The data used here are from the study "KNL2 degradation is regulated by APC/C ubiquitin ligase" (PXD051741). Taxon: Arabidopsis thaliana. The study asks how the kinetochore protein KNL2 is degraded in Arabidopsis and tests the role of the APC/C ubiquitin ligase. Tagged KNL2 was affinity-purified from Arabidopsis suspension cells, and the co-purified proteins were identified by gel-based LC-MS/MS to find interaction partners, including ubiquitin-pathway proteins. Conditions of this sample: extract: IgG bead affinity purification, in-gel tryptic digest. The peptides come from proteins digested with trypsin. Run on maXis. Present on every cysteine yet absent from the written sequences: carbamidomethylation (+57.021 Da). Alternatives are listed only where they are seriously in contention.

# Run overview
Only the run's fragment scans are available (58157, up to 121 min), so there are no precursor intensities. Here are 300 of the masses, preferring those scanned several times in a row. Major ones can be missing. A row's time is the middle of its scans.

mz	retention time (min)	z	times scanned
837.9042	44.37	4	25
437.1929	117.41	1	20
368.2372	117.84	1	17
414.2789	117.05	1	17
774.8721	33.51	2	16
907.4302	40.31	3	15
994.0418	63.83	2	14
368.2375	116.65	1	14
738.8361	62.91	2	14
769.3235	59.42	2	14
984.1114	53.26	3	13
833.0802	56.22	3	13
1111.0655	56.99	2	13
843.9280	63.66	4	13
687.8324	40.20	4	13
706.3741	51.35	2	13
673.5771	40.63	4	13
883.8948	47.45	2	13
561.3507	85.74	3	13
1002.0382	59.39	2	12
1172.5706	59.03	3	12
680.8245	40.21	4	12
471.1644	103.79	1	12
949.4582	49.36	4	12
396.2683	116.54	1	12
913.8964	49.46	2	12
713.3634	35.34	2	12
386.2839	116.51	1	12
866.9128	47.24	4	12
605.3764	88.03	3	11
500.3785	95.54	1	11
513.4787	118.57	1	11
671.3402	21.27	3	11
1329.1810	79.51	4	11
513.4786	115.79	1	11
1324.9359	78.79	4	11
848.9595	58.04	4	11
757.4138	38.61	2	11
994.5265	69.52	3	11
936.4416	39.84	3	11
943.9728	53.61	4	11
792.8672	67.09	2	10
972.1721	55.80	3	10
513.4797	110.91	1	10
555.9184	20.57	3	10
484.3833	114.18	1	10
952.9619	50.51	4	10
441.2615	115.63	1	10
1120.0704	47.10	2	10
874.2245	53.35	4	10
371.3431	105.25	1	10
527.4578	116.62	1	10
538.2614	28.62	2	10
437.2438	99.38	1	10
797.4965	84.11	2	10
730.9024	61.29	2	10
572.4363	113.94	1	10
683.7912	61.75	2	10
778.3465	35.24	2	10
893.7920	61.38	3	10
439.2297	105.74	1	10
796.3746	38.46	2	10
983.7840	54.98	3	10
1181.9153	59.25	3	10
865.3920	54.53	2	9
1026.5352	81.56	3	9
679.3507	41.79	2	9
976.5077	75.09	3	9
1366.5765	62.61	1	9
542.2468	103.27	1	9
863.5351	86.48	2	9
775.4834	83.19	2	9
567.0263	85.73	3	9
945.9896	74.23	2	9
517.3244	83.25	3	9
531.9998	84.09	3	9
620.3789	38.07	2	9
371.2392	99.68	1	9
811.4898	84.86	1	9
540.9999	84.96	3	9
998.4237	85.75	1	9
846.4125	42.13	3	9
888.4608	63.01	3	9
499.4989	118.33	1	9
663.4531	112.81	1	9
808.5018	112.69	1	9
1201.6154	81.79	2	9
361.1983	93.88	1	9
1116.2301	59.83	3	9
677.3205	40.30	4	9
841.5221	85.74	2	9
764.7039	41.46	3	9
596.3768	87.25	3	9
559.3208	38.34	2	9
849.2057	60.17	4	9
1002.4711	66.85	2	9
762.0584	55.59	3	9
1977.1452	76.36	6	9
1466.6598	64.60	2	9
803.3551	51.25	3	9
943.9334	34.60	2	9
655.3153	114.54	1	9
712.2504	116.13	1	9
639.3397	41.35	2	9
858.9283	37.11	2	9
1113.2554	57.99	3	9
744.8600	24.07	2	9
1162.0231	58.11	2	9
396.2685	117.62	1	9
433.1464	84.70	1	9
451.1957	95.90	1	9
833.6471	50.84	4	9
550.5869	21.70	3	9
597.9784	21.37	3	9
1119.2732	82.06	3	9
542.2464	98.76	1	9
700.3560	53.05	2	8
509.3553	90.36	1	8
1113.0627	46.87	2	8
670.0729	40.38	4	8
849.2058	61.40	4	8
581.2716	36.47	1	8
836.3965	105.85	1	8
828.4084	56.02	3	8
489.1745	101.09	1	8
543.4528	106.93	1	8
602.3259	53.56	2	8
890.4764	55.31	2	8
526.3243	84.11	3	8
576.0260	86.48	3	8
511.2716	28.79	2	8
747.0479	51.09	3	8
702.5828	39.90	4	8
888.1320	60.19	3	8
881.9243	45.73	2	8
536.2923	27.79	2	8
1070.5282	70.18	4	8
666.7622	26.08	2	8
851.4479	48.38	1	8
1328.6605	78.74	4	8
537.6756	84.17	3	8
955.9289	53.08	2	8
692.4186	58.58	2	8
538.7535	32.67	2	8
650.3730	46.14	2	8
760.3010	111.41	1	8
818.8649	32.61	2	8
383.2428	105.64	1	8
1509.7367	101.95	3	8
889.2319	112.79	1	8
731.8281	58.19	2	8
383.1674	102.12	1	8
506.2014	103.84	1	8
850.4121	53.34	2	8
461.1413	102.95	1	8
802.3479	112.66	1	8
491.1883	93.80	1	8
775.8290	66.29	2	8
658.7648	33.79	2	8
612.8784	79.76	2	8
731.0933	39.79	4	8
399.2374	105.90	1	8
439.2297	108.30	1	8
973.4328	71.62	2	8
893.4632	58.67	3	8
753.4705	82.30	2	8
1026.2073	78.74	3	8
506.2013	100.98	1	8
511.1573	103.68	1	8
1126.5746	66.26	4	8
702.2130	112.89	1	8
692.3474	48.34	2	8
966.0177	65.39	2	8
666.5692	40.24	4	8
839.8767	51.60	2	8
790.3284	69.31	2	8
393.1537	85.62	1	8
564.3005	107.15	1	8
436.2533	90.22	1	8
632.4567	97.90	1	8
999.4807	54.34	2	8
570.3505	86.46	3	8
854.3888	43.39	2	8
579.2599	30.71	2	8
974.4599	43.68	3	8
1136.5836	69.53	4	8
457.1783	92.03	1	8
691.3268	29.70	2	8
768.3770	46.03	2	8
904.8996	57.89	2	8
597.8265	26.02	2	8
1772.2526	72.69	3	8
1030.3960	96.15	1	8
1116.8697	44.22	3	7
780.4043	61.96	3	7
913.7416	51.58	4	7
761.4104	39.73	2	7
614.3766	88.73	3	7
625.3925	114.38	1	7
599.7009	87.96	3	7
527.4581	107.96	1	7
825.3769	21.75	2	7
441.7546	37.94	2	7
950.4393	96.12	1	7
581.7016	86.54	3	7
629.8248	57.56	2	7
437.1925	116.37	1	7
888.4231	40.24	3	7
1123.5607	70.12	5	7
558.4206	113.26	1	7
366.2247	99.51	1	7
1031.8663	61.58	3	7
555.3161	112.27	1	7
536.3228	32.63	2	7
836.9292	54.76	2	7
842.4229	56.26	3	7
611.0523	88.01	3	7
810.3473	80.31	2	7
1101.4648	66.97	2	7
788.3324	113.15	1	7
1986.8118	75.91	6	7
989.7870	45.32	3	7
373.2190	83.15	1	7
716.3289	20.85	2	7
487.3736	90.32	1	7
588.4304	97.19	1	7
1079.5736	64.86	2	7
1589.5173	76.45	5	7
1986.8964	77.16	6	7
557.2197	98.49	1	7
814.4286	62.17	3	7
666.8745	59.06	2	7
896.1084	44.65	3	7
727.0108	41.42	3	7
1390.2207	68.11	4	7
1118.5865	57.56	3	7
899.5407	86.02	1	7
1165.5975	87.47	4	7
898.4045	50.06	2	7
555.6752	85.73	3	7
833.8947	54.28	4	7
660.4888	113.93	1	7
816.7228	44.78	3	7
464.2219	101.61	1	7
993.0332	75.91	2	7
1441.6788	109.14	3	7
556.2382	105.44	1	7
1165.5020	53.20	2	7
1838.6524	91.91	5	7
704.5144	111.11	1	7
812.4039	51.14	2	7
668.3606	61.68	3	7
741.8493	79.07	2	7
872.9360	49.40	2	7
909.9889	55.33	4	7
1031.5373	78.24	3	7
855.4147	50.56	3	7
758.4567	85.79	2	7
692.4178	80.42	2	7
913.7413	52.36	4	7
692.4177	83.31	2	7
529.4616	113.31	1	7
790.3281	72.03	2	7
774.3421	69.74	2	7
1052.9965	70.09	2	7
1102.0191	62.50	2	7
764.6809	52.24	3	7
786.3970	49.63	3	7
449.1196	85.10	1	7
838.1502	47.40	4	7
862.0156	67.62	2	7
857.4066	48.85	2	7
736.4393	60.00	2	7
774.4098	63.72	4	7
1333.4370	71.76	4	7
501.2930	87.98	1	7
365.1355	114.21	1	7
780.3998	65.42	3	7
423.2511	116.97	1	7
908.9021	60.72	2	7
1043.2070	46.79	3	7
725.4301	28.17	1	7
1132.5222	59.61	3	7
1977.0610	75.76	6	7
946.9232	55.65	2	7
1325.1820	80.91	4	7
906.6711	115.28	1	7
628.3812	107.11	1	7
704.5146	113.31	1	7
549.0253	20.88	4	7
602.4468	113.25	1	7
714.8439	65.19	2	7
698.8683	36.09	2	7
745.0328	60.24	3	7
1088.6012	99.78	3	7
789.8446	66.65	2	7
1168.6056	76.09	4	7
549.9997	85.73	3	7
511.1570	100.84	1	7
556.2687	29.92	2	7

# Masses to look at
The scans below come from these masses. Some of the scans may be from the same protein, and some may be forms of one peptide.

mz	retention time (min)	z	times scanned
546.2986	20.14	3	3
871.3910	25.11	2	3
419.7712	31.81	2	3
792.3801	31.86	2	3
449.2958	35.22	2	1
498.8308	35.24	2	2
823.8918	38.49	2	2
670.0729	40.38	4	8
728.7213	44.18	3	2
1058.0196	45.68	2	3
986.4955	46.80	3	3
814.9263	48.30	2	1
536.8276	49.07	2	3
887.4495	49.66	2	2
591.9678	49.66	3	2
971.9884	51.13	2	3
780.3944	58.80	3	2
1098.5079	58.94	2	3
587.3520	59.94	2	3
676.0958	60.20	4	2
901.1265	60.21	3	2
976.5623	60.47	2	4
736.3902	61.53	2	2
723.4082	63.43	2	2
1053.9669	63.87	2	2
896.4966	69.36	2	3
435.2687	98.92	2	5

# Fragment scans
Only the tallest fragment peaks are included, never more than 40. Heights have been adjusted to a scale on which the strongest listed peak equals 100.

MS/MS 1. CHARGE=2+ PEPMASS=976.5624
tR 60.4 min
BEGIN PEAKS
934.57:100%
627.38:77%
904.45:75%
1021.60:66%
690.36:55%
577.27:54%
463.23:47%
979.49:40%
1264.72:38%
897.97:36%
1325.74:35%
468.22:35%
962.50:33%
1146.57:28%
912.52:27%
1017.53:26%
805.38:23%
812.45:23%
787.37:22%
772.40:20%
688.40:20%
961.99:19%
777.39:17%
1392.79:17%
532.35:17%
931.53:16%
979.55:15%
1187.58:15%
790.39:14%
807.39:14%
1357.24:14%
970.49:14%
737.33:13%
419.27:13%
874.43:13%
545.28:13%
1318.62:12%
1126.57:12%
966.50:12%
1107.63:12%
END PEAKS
Candidate sequences:
- LGLYIQGSVSPPLPGVNIK (highly likely)
Source protein: hypothetical protein (AT9943_LOCUS14298, A0A7G2EWY5)
Assignments: 627.38 = y6, 688.40 = b6, 931.53 = b9, 934.57 = y9, 1021.60 = y10, 1264.72 = y13, 1325.74 = b13, 1392.79 = y14

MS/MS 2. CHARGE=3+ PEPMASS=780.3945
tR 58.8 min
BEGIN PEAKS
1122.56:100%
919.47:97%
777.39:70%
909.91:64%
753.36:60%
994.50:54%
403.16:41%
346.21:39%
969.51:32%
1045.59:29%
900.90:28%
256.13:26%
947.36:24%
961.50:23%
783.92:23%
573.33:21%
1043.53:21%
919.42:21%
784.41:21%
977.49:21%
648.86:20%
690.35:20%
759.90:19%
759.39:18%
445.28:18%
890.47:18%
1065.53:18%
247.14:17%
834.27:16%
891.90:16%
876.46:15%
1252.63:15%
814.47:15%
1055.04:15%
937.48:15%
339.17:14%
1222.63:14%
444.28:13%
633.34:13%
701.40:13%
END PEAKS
Candidate sequences:
- [+42.0106]-AAAM[+15.9949]VSSAGGLLAM[+15.9949]LNEPHPSLK (about even)
Source protein: 26S proteasome non-ATPase regulatory subunit 1 homolog B (RPN2B, Q9MAT0), if the peptide is right
Assignments: 256.13 = b3, 339.17 = b4-CH4SO, 403.16 = b4, 444.28 = y4, 759.90 = y14-NH3(2+), 919.47 = y18(2+), 1252.63 = y11

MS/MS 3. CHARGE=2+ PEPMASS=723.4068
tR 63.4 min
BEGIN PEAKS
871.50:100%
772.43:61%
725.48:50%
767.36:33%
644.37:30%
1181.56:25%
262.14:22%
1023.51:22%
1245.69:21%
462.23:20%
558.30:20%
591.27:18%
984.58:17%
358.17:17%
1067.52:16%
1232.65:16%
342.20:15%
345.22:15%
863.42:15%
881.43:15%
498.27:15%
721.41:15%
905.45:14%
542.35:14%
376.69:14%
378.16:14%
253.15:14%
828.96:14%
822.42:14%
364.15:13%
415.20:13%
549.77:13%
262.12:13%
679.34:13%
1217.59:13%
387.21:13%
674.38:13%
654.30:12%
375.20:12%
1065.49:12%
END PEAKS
Candidate sequences:
- SLFNLVQGEIGLR (almost certain)
Source protein: Multiple C2 domain and transmembrane region protein 16 (MCTP16, Q9FJG3)
Assignments: 345.22 = y3, 375.20 = LFN internal, 462.23 = b4, 558.30 = b5-NH3, 644.37 = y6, 674.38 = b6, 772.43 = y7, 871.50 = y8, 984.58 = y9, 1245.69 = y11

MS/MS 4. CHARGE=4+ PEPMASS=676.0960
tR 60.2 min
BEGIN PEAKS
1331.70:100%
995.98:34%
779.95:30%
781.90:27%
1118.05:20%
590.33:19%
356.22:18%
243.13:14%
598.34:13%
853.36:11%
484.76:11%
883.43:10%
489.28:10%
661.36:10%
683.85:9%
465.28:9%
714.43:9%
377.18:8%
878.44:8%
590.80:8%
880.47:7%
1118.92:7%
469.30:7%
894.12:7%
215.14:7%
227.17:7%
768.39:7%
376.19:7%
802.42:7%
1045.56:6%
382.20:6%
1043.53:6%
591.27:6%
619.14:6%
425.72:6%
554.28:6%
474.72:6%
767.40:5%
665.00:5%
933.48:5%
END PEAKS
Candidate sequences:
- LLLELEPESDPVWHYLNVQNHR (highly likely)
Source protein: Exocyst complex component SEC5A (SEC5A, Q8S3U9) (or a close relative)
Assignments: 227.17 = b2, 356.22 = LLE internal, 469.30 = b4, 554.28 = y4, 590.80 = y9(2+), 683.85 = y10(2+), 767.40 = y6, 781.90 = y12(2+), 880.47 = y7, 995.98 = y16(2+), 1043.53 = y8

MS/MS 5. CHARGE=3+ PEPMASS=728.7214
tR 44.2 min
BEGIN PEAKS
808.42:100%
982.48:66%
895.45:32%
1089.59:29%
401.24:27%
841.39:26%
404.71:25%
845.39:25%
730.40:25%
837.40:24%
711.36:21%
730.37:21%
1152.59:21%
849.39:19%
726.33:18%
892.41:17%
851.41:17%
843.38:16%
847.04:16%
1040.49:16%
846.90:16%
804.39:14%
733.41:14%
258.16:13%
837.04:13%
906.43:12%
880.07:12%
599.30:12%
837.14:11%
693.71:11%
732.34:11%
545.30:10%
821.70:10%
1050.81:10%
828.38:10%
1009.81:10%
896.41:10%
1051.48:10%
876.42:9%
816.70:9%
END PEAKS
Candidate sequences:
- LKDIYQATVGISSPGFTTSAK (highly likely)
Source protein: hypothetical protein (AT9943_LOCUS14298, A0A7G2EWY5)
Assignments: 545.30 = b10(2+), 711.36 = y7, 808.42 = y8, 895.45 = y9, 982.48 = y10, 1089.59 = b10, 1152.59 = y12

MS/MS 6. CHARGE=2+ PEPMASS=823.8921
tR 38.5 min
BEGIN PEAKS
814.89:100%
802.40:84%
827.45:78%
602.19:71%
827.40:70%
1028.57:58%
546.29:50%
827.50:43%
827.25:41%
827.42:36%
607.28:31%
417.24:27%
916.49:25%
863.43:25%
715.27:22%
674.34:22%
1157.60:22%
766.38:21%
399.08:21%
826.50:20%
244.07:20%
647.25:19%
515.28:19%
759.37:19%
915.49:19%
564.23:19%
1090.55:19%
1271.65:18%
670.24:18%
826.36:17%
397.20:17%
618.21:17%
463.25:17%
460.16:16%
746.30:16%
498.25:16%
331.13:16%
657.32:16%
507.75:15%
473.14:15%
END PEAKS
Candidate sequences:
- QCSNELLQQELER (almost certain)
Source protein: Exocyst complex component SEC5A (SEC5A, Q8S3U9)
Assignments: 417.24 = y3, 473.14 = b4-NH3, 546.29 = y4, 602.19 = b5-NH3, 657.32 = y5-NH3, 674.34 = y5, 715.27 = b6-NH3, 802.40 = y6, 814.89 = p-H2O(2+), 915.49 = y7, 1028.57 = y8, 1157.60 = y9, 1271.65 = y10

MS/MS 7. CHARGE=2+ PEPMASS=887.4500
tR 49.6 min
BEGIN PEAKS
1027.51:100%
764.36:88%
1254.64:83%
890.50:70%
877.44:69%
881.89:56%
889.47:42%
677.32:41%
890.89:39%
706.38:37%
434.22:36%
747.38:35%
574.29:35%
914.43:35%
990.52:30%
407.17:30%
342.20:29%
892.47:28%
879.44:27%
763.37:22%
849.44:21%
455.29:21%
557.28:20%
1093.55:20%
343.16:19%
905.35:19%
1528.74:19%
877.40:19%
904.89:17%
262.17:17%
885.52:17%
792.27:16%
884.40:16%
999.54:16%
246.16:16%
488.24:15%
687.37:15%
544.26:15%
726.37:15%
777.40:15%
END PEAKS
Candidate sequences:
- GYWINIISTHEVDAR (almost certain)
Source protein: hypothetical protein (AT9943_LOCUS14298, A0A7G2EWY5)
Assignments: 246.16 = y2, 407.17 = b3, 747.38 = b6, 777.40 = y13(2+), 914.43 = y8, 1027.51 = y9, 1254.64 = y11, 1528.74 = b13

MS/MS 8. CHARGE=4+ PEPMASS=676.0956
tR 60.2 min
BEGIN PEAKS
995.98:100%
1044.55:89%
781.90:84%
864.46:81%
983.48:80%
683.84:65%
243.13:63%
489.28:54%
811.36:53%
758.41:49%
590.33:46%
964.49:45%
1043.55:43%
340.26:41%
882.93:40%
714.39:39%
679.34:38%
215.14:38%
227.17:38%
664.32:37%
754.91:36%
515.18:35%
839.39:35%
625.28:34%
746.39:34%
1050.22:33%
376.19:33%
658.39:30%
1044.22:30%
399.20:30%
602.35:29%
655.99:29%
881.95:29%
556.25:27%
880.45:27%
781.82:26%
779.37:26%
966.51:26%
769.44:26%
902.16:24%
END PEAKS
Same precursor as scan 4 and at about the same time. Shared peaks include that scan's b2, y10(2+), y12(2+) and y16(2+).
Candidate sequences:
- LLLELEPESDPVWHYLNVQNHR (highly likely)
Source protein: Exocyst complex component SEC5A (SEC5A, Q8S3U9) (or a close relative)
Assignments: 227.17 = b2, 340.26 = b3, 625.28 = PESDPV internal, 664.32 = y16(3+), 683.84 = y10(2+), 781.90 = y12(2+), 882.93 = y14(2+), 995.98 = y16(2+)

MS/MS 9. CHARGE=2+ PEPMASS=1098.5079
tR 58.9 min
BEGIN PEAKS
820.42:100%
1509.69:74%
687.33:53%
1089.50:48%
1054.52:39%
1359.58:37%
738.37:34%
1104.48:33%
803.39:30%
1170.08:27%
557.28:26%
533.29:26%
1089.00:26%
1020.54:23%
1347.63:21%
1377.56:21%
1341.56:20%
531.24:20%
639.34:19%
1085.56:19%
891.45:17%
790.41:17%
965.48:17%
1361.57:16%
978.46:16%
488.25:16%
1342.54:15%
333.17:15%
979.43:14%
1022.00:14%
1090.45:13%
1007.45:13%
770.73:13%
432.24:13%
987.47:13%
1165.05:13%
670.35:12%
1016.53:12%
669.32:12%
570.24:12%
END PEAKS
Candidate sequences:
- LASDGSGVYEYYTWASLGEK (highly likely)
Source protein: hypothetical protein (AT9943_LOCUS14298, A0A7G2EWY5)
Assignments: 333.17 = y3, 531.24 = b6, 533.29 = y5, 570.24 = b7-H2O, 669.32 = b8-H2O, 687.33 = b8, 790.41 = y7, 891.45 = y8, 979.43 = b10, 1054.52 = y9, 1089.50 = p-H2O(2+), 1509.69 = y12

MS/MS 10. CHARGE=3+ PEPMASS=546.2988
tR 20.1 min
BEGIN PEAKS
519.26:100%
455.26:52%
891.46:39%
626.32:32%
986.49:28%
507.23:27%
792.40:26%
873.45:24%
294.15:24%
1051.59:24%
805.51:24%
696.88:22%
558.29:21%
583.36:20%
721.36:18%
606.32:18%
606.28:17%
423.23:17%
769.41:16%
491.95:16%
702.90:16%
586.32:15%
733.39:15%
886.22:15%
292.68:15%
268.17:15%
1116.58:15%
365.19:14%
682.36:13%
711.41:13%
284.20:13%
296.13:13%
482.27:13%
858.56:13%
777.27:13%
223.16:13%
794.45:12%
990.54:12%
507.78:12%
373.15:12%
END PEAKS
Candidate sequences:
- VALTHGPTNVKPQM[+15.9949]K (highly likely)
Source protein: hypothetical protein (AT9943_LOCUS14298, A0A7G2EWY5)
Assignments: 294.15 = y2, 373.15 = PQM[+15.9949] internal, 423.23 = ALTH internal, 455.26 = y4-CH4SO, 519.26 = y4, 558.29 = y10(2+), 583.36 = y5-CH4SO, 769.41 = y14(2+), 873.45 = b9-H2O, 891.46 = b9, 990.54 = b10, 1051.59 = y10-CH4SO

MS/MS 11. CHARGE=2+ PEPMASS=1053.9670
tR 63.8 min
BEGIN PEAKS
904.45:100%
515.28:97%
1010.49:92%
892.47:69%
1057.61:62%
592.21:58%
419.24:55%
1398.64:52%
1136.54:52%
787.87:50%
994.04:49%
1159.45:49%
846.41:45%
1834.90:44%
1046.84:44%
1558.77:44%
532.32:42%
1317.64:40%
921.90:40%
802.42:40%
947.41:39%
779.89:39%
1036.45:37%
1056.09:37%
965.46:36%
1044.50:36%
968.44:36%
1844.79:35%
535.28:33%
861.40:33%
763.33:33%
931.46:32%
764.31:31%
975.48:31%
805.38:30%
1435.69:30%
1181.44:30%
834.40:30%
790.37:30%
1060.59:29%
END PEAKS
Candidate sequences:
- VNSTFCDFDESCILRPF (highly likely)
Source protein: Exocyst complex component SEC5A (SEC5A, Q8S3U9)
Assignments: 419.24 = y3, 532.32 = y4, 892.47 = y7, 947.41 = y15(2+), 1136.54 = y9, 1398.64 = y11, 1844.79 = b15

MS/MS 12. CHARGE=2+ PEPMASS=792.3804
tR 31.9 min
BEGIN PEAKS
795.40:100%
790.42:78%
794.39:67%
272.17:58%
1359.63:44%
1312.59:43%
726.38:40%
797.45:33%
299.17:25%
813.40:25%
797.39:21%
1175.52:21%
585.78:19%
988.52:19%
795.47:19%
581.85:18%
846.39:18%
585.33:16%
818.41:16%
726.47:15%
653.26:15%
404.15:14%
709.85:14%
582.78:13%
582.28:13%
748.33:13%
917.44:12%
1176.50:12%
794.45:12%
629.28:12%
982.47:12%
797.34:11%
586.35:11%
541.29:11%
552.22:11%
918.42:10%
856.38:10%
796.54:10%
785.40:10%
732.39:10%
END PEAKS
Candidate sequences:
- SNEHQGIGFLNDPR (highly likely)
Source protein: Regulator of nonsense transcripts 1 homolog (UPF1, Q9FJR0)
Assignments: 272.17 = y2, 653.26 = b6, 818.41 = y7, 988.52 = y9, 1312.59 = b12

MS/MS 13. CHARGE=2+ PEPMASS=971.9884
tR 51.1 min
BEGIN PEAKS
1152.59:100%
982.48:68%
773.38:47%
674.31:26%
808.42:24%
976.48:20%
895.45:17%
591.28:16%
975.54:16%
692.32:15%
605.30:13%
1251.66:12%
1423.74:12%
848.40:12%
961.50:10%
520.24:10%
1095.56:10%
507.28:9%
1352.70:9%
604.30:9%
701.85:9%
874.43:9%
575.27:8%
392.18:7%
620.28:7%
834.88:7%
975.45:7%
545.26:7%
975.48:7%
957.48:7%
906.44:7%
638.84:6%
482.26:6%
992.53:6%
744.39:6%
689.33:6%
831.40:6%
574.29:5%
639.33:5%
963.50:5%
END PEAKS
Against scan 5, the neutral mass is about 241.18 Da lighter. The peaks in common include that scan's y8, y9, y10 and y12.
Candidate sequences:
- DIYQATVGISSPGFTTSAK (almost certain)
Source protein: hypothetical protein (AT9943_LOCUS14298, A0A7G2EWY5)
Assignments: 392.18 = b3, 507.28 = y5, 520.24 = b4, 591.28 = b5, 674.31 = b6-H2O, 692.32 = b6, 773.38 = b7-H2O, 808.42 = y8, 895.45 = y9, 961.50 = b9, 982.48 = y10, 1095.56 = y11, 1152.59 = y12, 1251.66 = y13, 1352.70 = y14, 1423.74 = y15

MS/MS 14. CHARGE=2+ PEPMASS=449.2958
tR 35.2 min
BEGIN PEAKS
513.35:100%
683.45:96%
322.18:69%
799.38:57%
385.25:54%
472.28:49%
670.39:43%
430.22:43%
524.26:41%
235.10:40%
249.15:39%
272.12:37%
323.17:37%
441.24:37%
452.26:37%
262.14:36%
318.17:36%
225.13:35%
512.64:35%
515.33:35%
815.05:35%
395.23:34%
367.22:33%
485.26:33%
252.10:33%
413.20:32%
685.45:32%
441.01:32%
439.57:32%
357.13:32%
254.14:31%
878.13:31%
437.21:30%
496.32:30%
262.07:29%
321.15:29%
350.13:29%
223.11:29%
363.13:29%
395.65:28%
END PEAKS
Candidate sequences:
- TLGIKPIR (less likely)
Source protein: Regulator of nonsense transcripts 1 homolog (UPF1, Q9FJR0), if the peptide is right
Assignments: 385.25 = y3, 496.32 = y4-NH3, 513.35 = b5, 683.45 = y6

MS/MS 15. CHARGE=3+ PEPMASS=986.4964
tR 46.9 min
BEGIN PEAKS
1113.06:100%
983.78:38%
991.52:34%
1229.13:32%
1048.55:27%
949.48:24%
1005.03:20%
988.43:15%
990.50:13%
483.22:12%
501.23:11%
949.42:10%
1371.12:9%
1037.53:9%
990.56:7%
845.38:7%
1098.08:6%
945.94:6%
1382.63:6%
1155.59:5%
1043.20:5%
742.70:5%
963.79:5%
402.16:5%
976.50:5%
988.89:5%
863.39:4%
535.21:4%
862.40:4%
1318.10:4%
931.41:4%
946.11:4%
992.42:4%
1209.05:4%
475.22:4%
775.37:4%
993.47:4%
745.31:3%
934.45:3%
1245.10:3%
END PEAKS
Candidate sequences:
- GENTVFDVSPPVMPVSVEHQHVTVPQK (about even)
Source protein: hypothetical protein (AT9943_LOCUS14298, A0A7G2EWY5), if the peptide is right
Assignments: 402.16 = b4, 483.22 = b5-H2O, 501.23 = b5, 745.31 = b7-H2O, 845.38 = b8-NH3, 862.40 = b8, 931.41 = b9-H2O, 949.42 = b9, 1005.03 = y18(2+), 1048.55 = y19(2+), 1098.08 = y20(2+), 1155.59 = y21(2+), 1229.13 = y22(2+)

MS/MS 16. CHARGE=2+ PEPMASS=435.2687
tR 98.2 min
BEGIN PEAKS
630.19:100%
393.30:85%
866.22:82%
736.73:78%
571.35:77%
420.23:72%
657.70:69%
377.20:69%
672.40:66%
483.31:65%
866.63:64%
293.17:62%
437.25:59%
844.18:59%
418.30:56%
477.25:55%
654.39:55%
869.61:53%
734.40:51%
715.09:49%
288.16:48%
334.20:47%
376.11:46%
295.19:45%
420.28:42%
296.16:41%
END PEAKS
Candidate sequences:
- ARAPQKAK (about even)
Source protein: Chromatin-remodeling ATPase INO80 (INO80, Q8RXS6), if the peptide is right
Assignments: 571.35 = y5

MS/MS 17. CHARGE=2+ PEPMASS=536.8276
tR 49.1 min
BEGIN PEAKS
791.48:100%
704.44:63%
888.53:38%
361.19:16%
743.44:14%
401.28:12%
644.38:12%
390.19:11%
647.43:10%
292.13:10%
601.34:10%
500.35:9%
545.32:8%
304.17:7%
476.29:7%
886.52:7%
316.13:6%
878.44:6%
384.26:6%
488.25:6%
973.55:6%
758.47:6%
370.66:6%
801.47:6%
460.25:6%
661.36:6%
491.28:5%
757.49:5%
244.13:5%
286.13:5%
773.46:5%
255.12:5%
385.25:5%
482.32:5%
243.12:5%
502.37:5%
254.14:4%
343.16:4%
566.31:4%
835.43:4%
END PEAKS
Candidate sequences:
- LAPSGFVLLR (almost certain)
Source protein: 26S proteasome non-ATPase regulatory subunit 1 homolog B (RPN2B, Q9MAT0)
Assignments: 292.13 = SGF internal, 304.17 = GFV internal, 384.26 = y3-NH3, 401.28 = y3, 488.25 = PSGFV internal, 500.35 = y4, 647.43 = y5, 704.44 = y6, 773.46 = y7-H2O, 791.48 = y7, 888.53 = y8

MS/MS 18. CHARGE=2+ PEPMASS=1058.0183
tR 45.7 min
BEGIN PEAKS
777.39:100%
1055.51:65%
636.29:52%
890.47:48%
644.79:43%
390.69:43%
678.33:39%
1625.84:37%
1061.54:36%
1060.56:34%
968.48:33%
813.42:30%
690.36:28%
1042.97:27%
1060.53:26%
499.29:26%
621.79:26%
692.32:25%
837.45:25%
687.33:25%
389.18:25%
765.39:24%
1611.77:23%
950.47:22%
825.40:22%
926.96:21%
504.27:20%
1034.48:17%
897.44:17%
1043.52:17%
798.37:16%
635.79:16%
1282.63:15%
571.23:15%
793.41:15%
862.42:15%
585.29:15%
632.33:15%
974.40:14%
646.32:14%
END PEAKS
Candidate sequences:
- YVQLGQEEISASGTSYLNR (highly likely)
Source protein: Regulator of nonsense transcripts 1 homolog (UPF1, Q9FJR0)
Assignments: 897.44 = y8, 926.96 = y17(2+), 950.47 = y9-H2O, 968.48 = y9, 1043.52 = b9-NH3, 1055.51 = y10, 1060.53 = b9, 1611.77 = y15

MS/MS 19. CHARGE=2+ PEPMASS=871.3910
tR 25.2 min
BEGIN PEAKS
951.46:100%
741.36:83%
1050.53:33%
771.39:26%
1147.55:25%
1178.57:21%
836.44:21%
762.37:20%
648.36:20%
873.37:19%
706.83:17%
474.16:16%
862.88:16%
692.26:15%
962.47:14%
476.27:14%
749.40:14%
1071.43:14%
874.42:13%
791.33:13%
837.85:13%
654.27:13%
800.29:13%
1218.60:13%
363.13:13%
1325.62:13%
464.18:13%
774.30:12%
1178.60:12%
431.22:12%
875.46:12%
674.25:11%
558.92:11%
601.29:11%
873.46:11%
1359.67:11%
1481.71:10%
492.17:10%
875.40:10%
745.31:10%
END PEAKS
Candidate sequences:
- EAESM[+15.9949]QVDSTATTVEK (almost certain)
Source protein: 26S proteasome non-ATPase regulatory subunit 1 homolog B (RPN2B, Q9MAT0)
Assignments: 363.13 = SM[+15.9949]Q internal, 476.27 = y4, 492.17 = ESM[+15.9949]Q internal, 648.36 = y6, 674.25 = b6-H2O, 692.26 = b6, 706.83 = y13(2+), 749.40 = y7, 774.30 = b7-NH3, 791.33 = b7, 836.44 = y8, 862.88 = p-NH3(2+), 951.46 = y9, 1050.53 = y10, 1178.60 = y11, 1325.62 = y12

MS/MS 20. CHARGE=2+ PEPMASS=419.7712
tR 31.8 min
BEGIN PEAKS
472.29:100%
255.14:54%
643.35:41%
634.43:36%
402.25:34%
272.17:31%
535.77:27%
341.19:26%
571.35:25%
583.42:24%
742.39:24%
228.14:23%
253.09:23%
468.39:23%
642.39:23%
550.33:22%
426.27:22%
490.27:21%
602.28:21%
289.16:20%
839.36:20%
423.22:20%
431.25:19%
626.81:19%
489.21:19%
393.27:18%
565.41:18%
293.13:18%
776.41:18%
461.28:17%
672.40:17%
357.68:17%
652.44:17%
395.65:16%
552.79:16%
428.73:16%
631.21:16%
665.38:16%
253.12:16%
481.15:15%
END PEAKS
Candidate sequences: unassigned

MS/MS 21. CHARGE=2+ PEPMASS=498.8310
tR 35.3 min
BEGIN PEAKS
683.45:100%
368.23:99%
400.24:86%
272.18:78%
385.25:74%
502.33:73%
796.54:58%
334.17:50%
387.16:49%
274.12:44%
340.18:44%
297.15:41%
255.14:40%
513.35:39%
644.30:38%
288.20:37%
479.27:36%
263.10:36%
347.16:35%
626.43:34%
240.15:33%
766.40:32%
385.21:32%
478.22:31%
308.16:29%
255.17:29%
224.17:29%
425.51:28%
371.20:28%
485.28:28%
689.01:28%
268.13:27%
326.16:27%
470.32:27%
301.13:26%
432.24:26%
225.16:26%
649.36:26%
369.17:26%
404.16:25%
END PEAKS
Candidate sequences:
- VTLGIKPIR (almost certain)
Source protein: Regulator of nonsense transcripts 1 homolog (UPF1, Q9FJR0)
Assignments: 288.20 = y2, 368.23 = y3-NH3, 385.25 = y3, 513.35 = y4, 626.43 = y5, 683.45 = y6, 796.54 = y7

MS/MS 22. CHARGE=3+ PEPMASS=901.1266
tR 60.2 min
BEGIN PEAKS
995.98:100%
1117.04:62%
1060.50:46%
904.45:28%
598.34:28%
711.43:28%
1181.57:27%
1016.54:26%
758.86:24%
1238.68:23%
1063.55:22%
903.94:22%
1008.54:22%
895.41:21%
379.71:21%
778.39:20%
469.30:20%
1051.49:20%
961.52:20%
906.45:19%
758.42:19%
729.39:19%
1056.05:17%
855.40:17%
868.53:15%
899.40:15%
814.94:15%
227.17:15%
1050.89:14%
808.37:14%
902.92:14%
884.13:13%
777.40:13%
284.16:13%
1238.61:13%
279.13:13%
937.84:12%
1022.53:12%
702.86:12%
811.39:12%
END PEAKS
The same neutral mass as scan 4, at another charge and at about the same time. Shared peaks include scan 4's b2, b4 and y16(2+).
Candidate sequences:
- LLLELEPESDPVWHYLNVQNHR (about even)
Source protein: Exocyst complex component SEC5A (SEC5A, Q8S3U9) (or a close relative), if the peptide is right
Assignments: 227.17 = b2, 469.30 = b4, 711.43 = b6, 995.98 = y16(2+), 1051.49 = y17-H2O(2+), 1060.50 = y17(2+), 1117.04 = y18(2+), 1181.57 = y19(2+)

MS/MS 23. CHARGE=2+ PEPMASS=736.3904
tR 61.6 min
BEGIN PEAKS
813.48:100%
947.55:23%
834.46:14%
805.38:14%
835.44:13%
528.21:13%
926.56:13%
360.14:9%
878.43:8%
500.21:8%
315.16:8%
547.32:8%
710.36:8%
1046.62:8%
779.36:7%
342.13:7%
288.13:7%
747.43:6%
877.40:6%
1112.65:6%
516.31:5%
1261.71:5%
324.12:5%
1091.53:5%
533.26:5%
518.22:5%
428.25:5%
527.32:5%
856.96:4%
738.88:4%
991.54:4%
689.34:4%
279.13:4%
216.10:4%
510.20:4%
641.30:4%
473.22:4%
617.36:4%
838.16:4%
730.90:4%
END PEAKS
Candidate sequences:
- EETWIPVSILER (highly likely)
Source protein: Exocyst complex component SEC5A (SEC5A, Q8S3U9) (or a close relative)
Assignments: 288.13 = TW internal, 342.13 = b3-H2O, 360.14 = b3, 528.21 = b4-H2O, 617.36 = y5, 641.30 = b5-H2O, 813.48 = y7, 926.56 = y8, 1112.65 = y9

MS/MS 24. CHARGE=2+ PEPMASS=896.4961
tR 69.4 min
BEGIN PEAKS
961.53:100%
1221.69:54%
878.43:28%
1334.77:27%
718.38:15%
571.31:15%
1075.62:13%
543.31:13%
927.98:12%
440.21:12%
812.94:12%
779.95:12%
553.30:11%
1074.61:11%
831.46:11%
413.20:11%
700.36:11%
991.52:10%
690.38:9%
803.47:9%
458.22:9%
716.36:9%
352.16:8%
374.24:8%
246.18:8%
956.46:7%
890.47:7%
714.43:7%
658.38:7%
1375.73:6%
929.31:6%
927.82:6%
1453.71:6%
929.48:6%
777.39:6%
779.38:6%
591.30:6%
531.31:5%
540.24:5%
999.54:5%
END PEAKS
Candidate sequences:
- GASELLFLPAYVDVAVK (highly likely)
Source protein: hypothetical protein (AT9943_LOCUS14298, A0A7G2EWY5)
Assignments: 246.18 = y2, 440.21 = b5-H2O, 458.22 = b5, 531.31 = y5, 543.31 = a6, 553.30 = b6-H2O, 571.31 = b6, 700.36 = b7-H2O, 718.38 = b7, 779.95 = y14-H2O(2+), 803.47 = a8, 831.46 = b8, 961.53 = y9, 999.54 = b10, 1074.61 = y10, 1075.62 = y10 13C, 1221.69 = y11, 1334.77 = y12

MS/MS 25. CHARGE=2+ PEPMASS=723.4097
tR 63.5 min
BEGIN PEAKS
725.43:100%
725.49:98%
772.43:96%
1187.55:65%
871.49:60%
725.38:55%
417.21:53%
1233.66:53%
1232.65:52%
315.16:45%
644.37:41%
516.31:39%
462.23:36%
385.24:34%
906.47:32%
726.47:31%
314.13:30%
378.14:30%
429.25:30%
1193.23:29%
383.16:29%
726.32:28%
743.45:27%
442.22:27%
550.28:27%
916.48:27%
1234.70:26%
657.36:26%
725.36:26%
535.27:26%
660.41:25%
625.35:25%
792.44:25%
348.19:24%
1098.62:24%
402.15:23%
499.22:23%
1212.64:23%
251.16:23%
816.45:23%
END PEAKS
Same precursor as scan 3 and at about the same time. The peaks in common include scan 3's b4, y6, y7 and y8.
Candidate sequences:
- SLFNLVQGEIGLR (highly likely)
Source protein: Multiple C2 domain and transmembrane region protein 16 (MCTP16, Q9FJG3)
Assignments: 348.19 = b3, 462.23 = b4, 644.37 = y6, 657.36 = b6-NH3, 772.43 = y7, 871.49 = y8, 1098.62 = y10

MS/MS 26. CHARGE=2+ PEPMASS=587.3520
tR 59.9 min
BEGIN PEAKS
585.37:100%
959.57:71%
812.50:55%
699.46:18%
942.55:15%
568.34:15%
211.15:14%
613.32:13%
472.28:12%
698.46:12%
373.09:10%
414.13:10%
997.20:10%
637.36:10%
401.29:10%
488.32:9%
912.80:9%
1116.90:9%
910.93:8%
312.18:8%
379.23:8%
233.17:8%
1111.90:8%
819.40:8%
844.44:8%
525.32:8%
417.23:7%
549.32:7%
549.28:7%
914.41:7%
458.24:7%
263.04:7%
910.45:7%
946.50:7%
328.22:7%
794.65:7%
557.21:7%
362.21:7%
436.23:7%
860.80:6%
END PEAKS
Candidate sequences:
- TLFNLPSIIR (almost certain)
Source protein: Exocyst complex component SEC5A (SEC5A, Q8S3U9) (or a close relative)
Assignments: 211.15 = LP internal, 362.21 = b3, 401.29 = y3, 458.24 = b4-H2O, 488.32 = y4, 568.34 = y5-NH3, 585.37 = y5, 698.46 = y6, 812.50 = y7, 942.55 = y8-NH3, 959.57 = y8

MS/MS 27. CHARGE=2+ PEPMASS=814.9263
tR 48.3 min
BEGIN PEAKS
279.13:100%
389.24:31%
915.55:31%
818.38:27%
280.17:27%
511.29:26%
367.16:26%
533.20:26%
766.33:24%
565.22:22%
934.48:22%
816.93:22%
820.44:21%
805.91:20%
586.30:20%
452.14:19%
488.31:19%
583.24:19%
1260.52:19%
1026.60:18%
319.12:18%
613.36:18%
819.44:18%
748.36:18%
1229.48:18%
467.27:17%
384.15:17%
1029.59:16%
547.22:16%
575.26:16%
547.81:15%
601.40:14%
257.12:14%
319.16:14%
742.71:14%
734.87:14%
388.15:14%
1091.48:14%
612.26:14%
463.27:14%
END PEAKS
Candidate sequences:
- QNEDLNSNLLVEIK (highly likely)
Source protein: hypothetical protein (AT9943_LOCUS14298, A0A7G2EWY5)
Assignments: 389.24 = y3, 488.31 = y4, 583.24 = b5-NH3, 915.55 = y8, 1029.59 = y9

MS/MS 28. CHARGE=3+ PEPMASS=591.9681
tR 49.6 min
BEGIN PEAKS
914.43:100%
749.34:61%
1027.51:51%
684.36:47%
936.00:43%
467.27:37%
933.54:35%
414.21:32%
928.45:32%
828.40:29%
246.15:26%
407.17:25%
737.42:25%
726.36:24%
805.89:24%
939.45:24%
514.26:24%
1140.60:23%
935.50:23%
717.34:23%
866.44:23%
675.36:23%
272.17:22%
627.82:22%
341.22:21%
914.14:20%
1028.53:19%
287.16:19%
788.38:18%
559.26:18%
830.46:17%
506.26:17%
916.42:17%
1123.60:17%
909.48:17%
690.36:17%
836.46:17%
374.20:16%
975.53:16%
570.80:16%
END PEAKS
Same neutral mass as scan 7, at another charge and at about the same time. Shared peaks include that scan's b3, y2, y8 and y9.
Candidate sequences:
- GYWINIISTHEVDAR (almost certain)
Source protein: hypothetical protein (AT9943_LOCUS14298, A0A7G2EWY5)
Assignments: 246.15 = y2, 407.17 = b3, 414.21 = y7(2+), 514.26 = y9(2+), 570.80 = y10(2+), 627.82 = y11(2+), 675.36 = y12-H2O(2+), 684.36 = y12(2+), 726.36 = y6, 914.43 = y8, 1027.51 = y9, 1140.60 = y10

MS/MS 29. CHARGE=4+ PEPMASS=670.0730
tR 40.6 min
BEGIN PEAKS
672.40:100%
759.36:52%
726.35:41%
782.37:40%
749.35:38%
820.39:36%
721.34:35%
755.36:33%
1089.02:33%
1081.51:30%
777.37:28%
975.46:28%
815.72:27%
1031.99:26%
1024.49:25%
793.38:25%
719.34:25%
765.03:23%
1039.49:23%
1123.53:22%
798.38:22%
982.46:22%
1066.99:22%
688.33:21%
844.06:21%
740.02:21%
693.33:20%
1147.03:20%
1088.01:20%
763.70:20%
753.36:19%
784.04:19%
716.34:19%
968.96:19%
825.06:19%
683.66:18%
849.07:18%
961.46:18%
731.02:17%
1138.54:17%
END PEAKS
Candidate sequences: no confident match

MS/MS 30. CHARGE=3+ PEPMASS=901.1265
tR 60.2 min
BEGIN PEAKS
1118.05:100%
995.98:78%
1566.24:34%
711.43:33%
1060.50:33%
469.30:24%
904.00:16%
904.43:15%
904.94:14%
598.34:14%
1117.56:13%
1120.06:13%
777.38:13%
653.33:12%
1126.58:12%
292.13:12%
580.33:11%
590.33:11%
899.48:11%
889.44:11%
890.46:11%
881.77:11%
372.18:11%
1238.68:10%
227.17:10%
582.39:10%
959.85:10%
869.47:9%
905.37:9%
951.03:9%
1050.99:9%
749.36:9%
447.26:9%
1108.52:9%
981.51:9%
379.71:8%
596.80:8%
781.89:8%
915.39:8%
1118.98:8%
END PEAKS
The same neutral mass as scan 4, in a different charge state and at about the same time. Shared peaks include scan 4's b2, b4, y12(2+) and y16(2+).
Candidate sequences:
- LLLELEPESDPVWHYLNVQNHR (about even)
Source protein: Exocyst complex component SEC5A (SEC5A, Q8S3U9) (or a close relative), if the peptide is right
Assignments: 227.17 = b2, 372.18 = ELE internal, 469.30 = b4, 582.39 = b5, 711.43 = b6, 781.89 = y12(2+), 995.98 = y16(2+), 1060.50 = y17(2+), 1108.52 = y18-NH3(2+)

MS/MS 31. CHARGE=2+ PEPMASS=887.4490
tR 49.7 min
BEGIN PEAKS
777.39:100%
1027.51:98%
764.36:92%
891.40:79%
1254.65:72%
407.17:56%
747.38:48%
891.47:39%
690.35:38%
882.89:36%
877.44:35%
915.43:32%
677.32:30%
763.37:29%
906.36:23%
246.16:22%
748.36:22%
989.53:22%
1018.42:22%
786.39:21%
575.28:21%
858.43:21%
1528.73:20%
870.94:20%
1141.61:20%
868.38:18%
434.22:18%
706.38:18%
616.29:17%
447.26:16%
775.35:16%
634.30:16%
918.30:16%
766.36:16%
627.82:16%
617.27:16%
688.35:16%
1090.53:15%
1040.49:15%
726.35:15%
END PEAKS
The same neutral mass as scan 28, in a different charge state and at about the same time. The peaks in common include that scan's b3, y2, y6, y9 and y11(2+).
Candidate sequences:
- GYWINIISTHEVDAR (almost certain)
Source protein: hypothetical protein (AT9943_LOCUS14298, A0A7G2EWY5)
Assignments: 246.16 = y2, 407.17 = b3, 616.29 = b5-H2O, 617.27 = b5-NH3, 627.82 = y11(2+), 634.30 = b5, 726.35 = y6, 747.38 = b6, 777.39 = y13(2+), 1027.51 = y9, 1254.65 = y11, 1528.73 = b13

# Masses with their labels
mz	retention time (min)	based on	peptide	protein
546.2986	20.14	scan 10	VALTHGPTNVKPQM[+15.9949]K	hypothetical protein (A0A7G2EWY5)
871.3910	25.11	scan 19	EAESM[+15.9949]QVDSTATTVEK	RPN2B
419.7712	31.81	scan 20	unlabelled	-
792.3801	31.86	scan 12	SNEHQGIGFLNDPR	UPF1
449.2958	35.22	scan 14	TLGIKPIR (only a guess)	UPF1, if the peptide is right
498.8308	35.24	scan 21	VTLGIKPIR	UPF1
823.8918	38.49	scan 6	QCSNELLQQELER	SEC5A
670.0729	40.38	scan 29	unlabelled	-
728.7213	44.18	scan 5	LKDIYQATVGISSPGFTTSAK	hypothetical protein (A0A7G2EWY5)
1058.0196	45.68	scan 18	YVQLGQEEISASGTSYLNR	UPF1
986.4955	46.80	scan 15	GENTVFDVSPPVMPVSVEHQHVTVPQK (uncertain)	hypothetical protein (A0A7G2EWY5), if the peptide is right
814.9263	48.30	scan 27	QNEDLNSNLLVEIK	hypothetical protein (A0A7G2EWY5)
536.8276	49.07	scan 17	LAPSGFVLLR	RPN2B
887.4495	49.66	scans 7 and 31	GYWINIISTHEVDAR	hypothetical protein (A0A7G2EWY5)
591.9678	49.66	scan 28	GYWINIISTHEVDAR	hypothetical protein (A0A7G2EWY5)
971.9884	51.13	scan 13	DIYQATVGISSPGFTTSAK	hypothetical protein (A0A7G2EWY5)
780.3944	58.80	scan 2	[+42.0106]-AAAM[+15.9949]VSSAGGLLAM[+15.9949]LNEPHPSLK (uncertain)	RPN2B, if the peptide is right
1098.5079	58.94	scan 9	LASDGSGVYEYYTWASLGEK	hypothetical protein (A0A7G2EWY5)
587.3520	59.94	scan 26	TLFNLPSIIR	SEC5A (or a close relative)
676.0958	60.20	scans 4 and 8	LLLELEPESDPVWHYLNVQNHR	SEC5A (or a close relative)
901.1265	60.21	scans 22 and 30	LLLELEPESDPVWHYLNVQNHR (uncertain)	SEC5A (or a close relative), if the peptide is right
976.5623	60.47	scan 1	LGLYIQGSVSPPLPGVNIK	hypothetical protein (A0A7G2EWY5)
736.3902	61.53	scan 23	EETWIPVSILER	SEC5A (or a close relative)
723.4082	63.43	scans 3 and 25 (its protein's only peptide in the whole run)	SLFNLVQGEIGLR	MCTP16 (rests on one peptide)
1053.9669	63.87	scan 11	VNSTFCDFDESCILRPF	SEC5A
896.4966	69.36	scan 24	GASELLFLPAYVDVAVK	hypothetical protein (A0A7G2EWY5)
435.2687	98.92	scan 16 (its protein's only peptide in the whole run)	ARAPQKAK (uncertain)	INO80, if the peptide is right (rests on one peptide)

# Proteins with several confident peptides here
- Scans 1, 5, 7, 9, 10, 13, 24, 27, 28 and 31: 8 peptides of hypothetical protein (AT9943_LOCUS14298, A0A7G2EWY5). These scans cover residues 461-475, 503-519, 626-640, 742-761, 804-822, 1082-1095 and 1197-1217 of its 1230 residues. Scan 15 may belong here too.
- Scans 4, 6, 8, 11, 23 and 26: 5 peptides of Exocyst complex component SEC5A (SEC5A, Q8S3U9). These scans cover residues 348-357, 425-446, 595-611, 669-680 and 1022-1034 of its 1090 residues. 3 of the peptides could also come from a close relative. Scans 22 and 30 may belong here too.
- Scans 12, 18 and 21: 3 peptides of Regulator of nonsense transcripts 1 homolog (UPF1, Q9FJR0). These scans cover residues 709-717, 769-787 and 864-877 of its 1254 residues. Scan 14 may belong here too.
- Scans 17 and 19: 2 peptides of 26S proteasome non-ATPase regulatory subunit 1 homolog B (RPN2B, Q9MAT0). These scans cover residues 881-896 and 934-943 of its 1001 residues. Scan 2 may belong here too.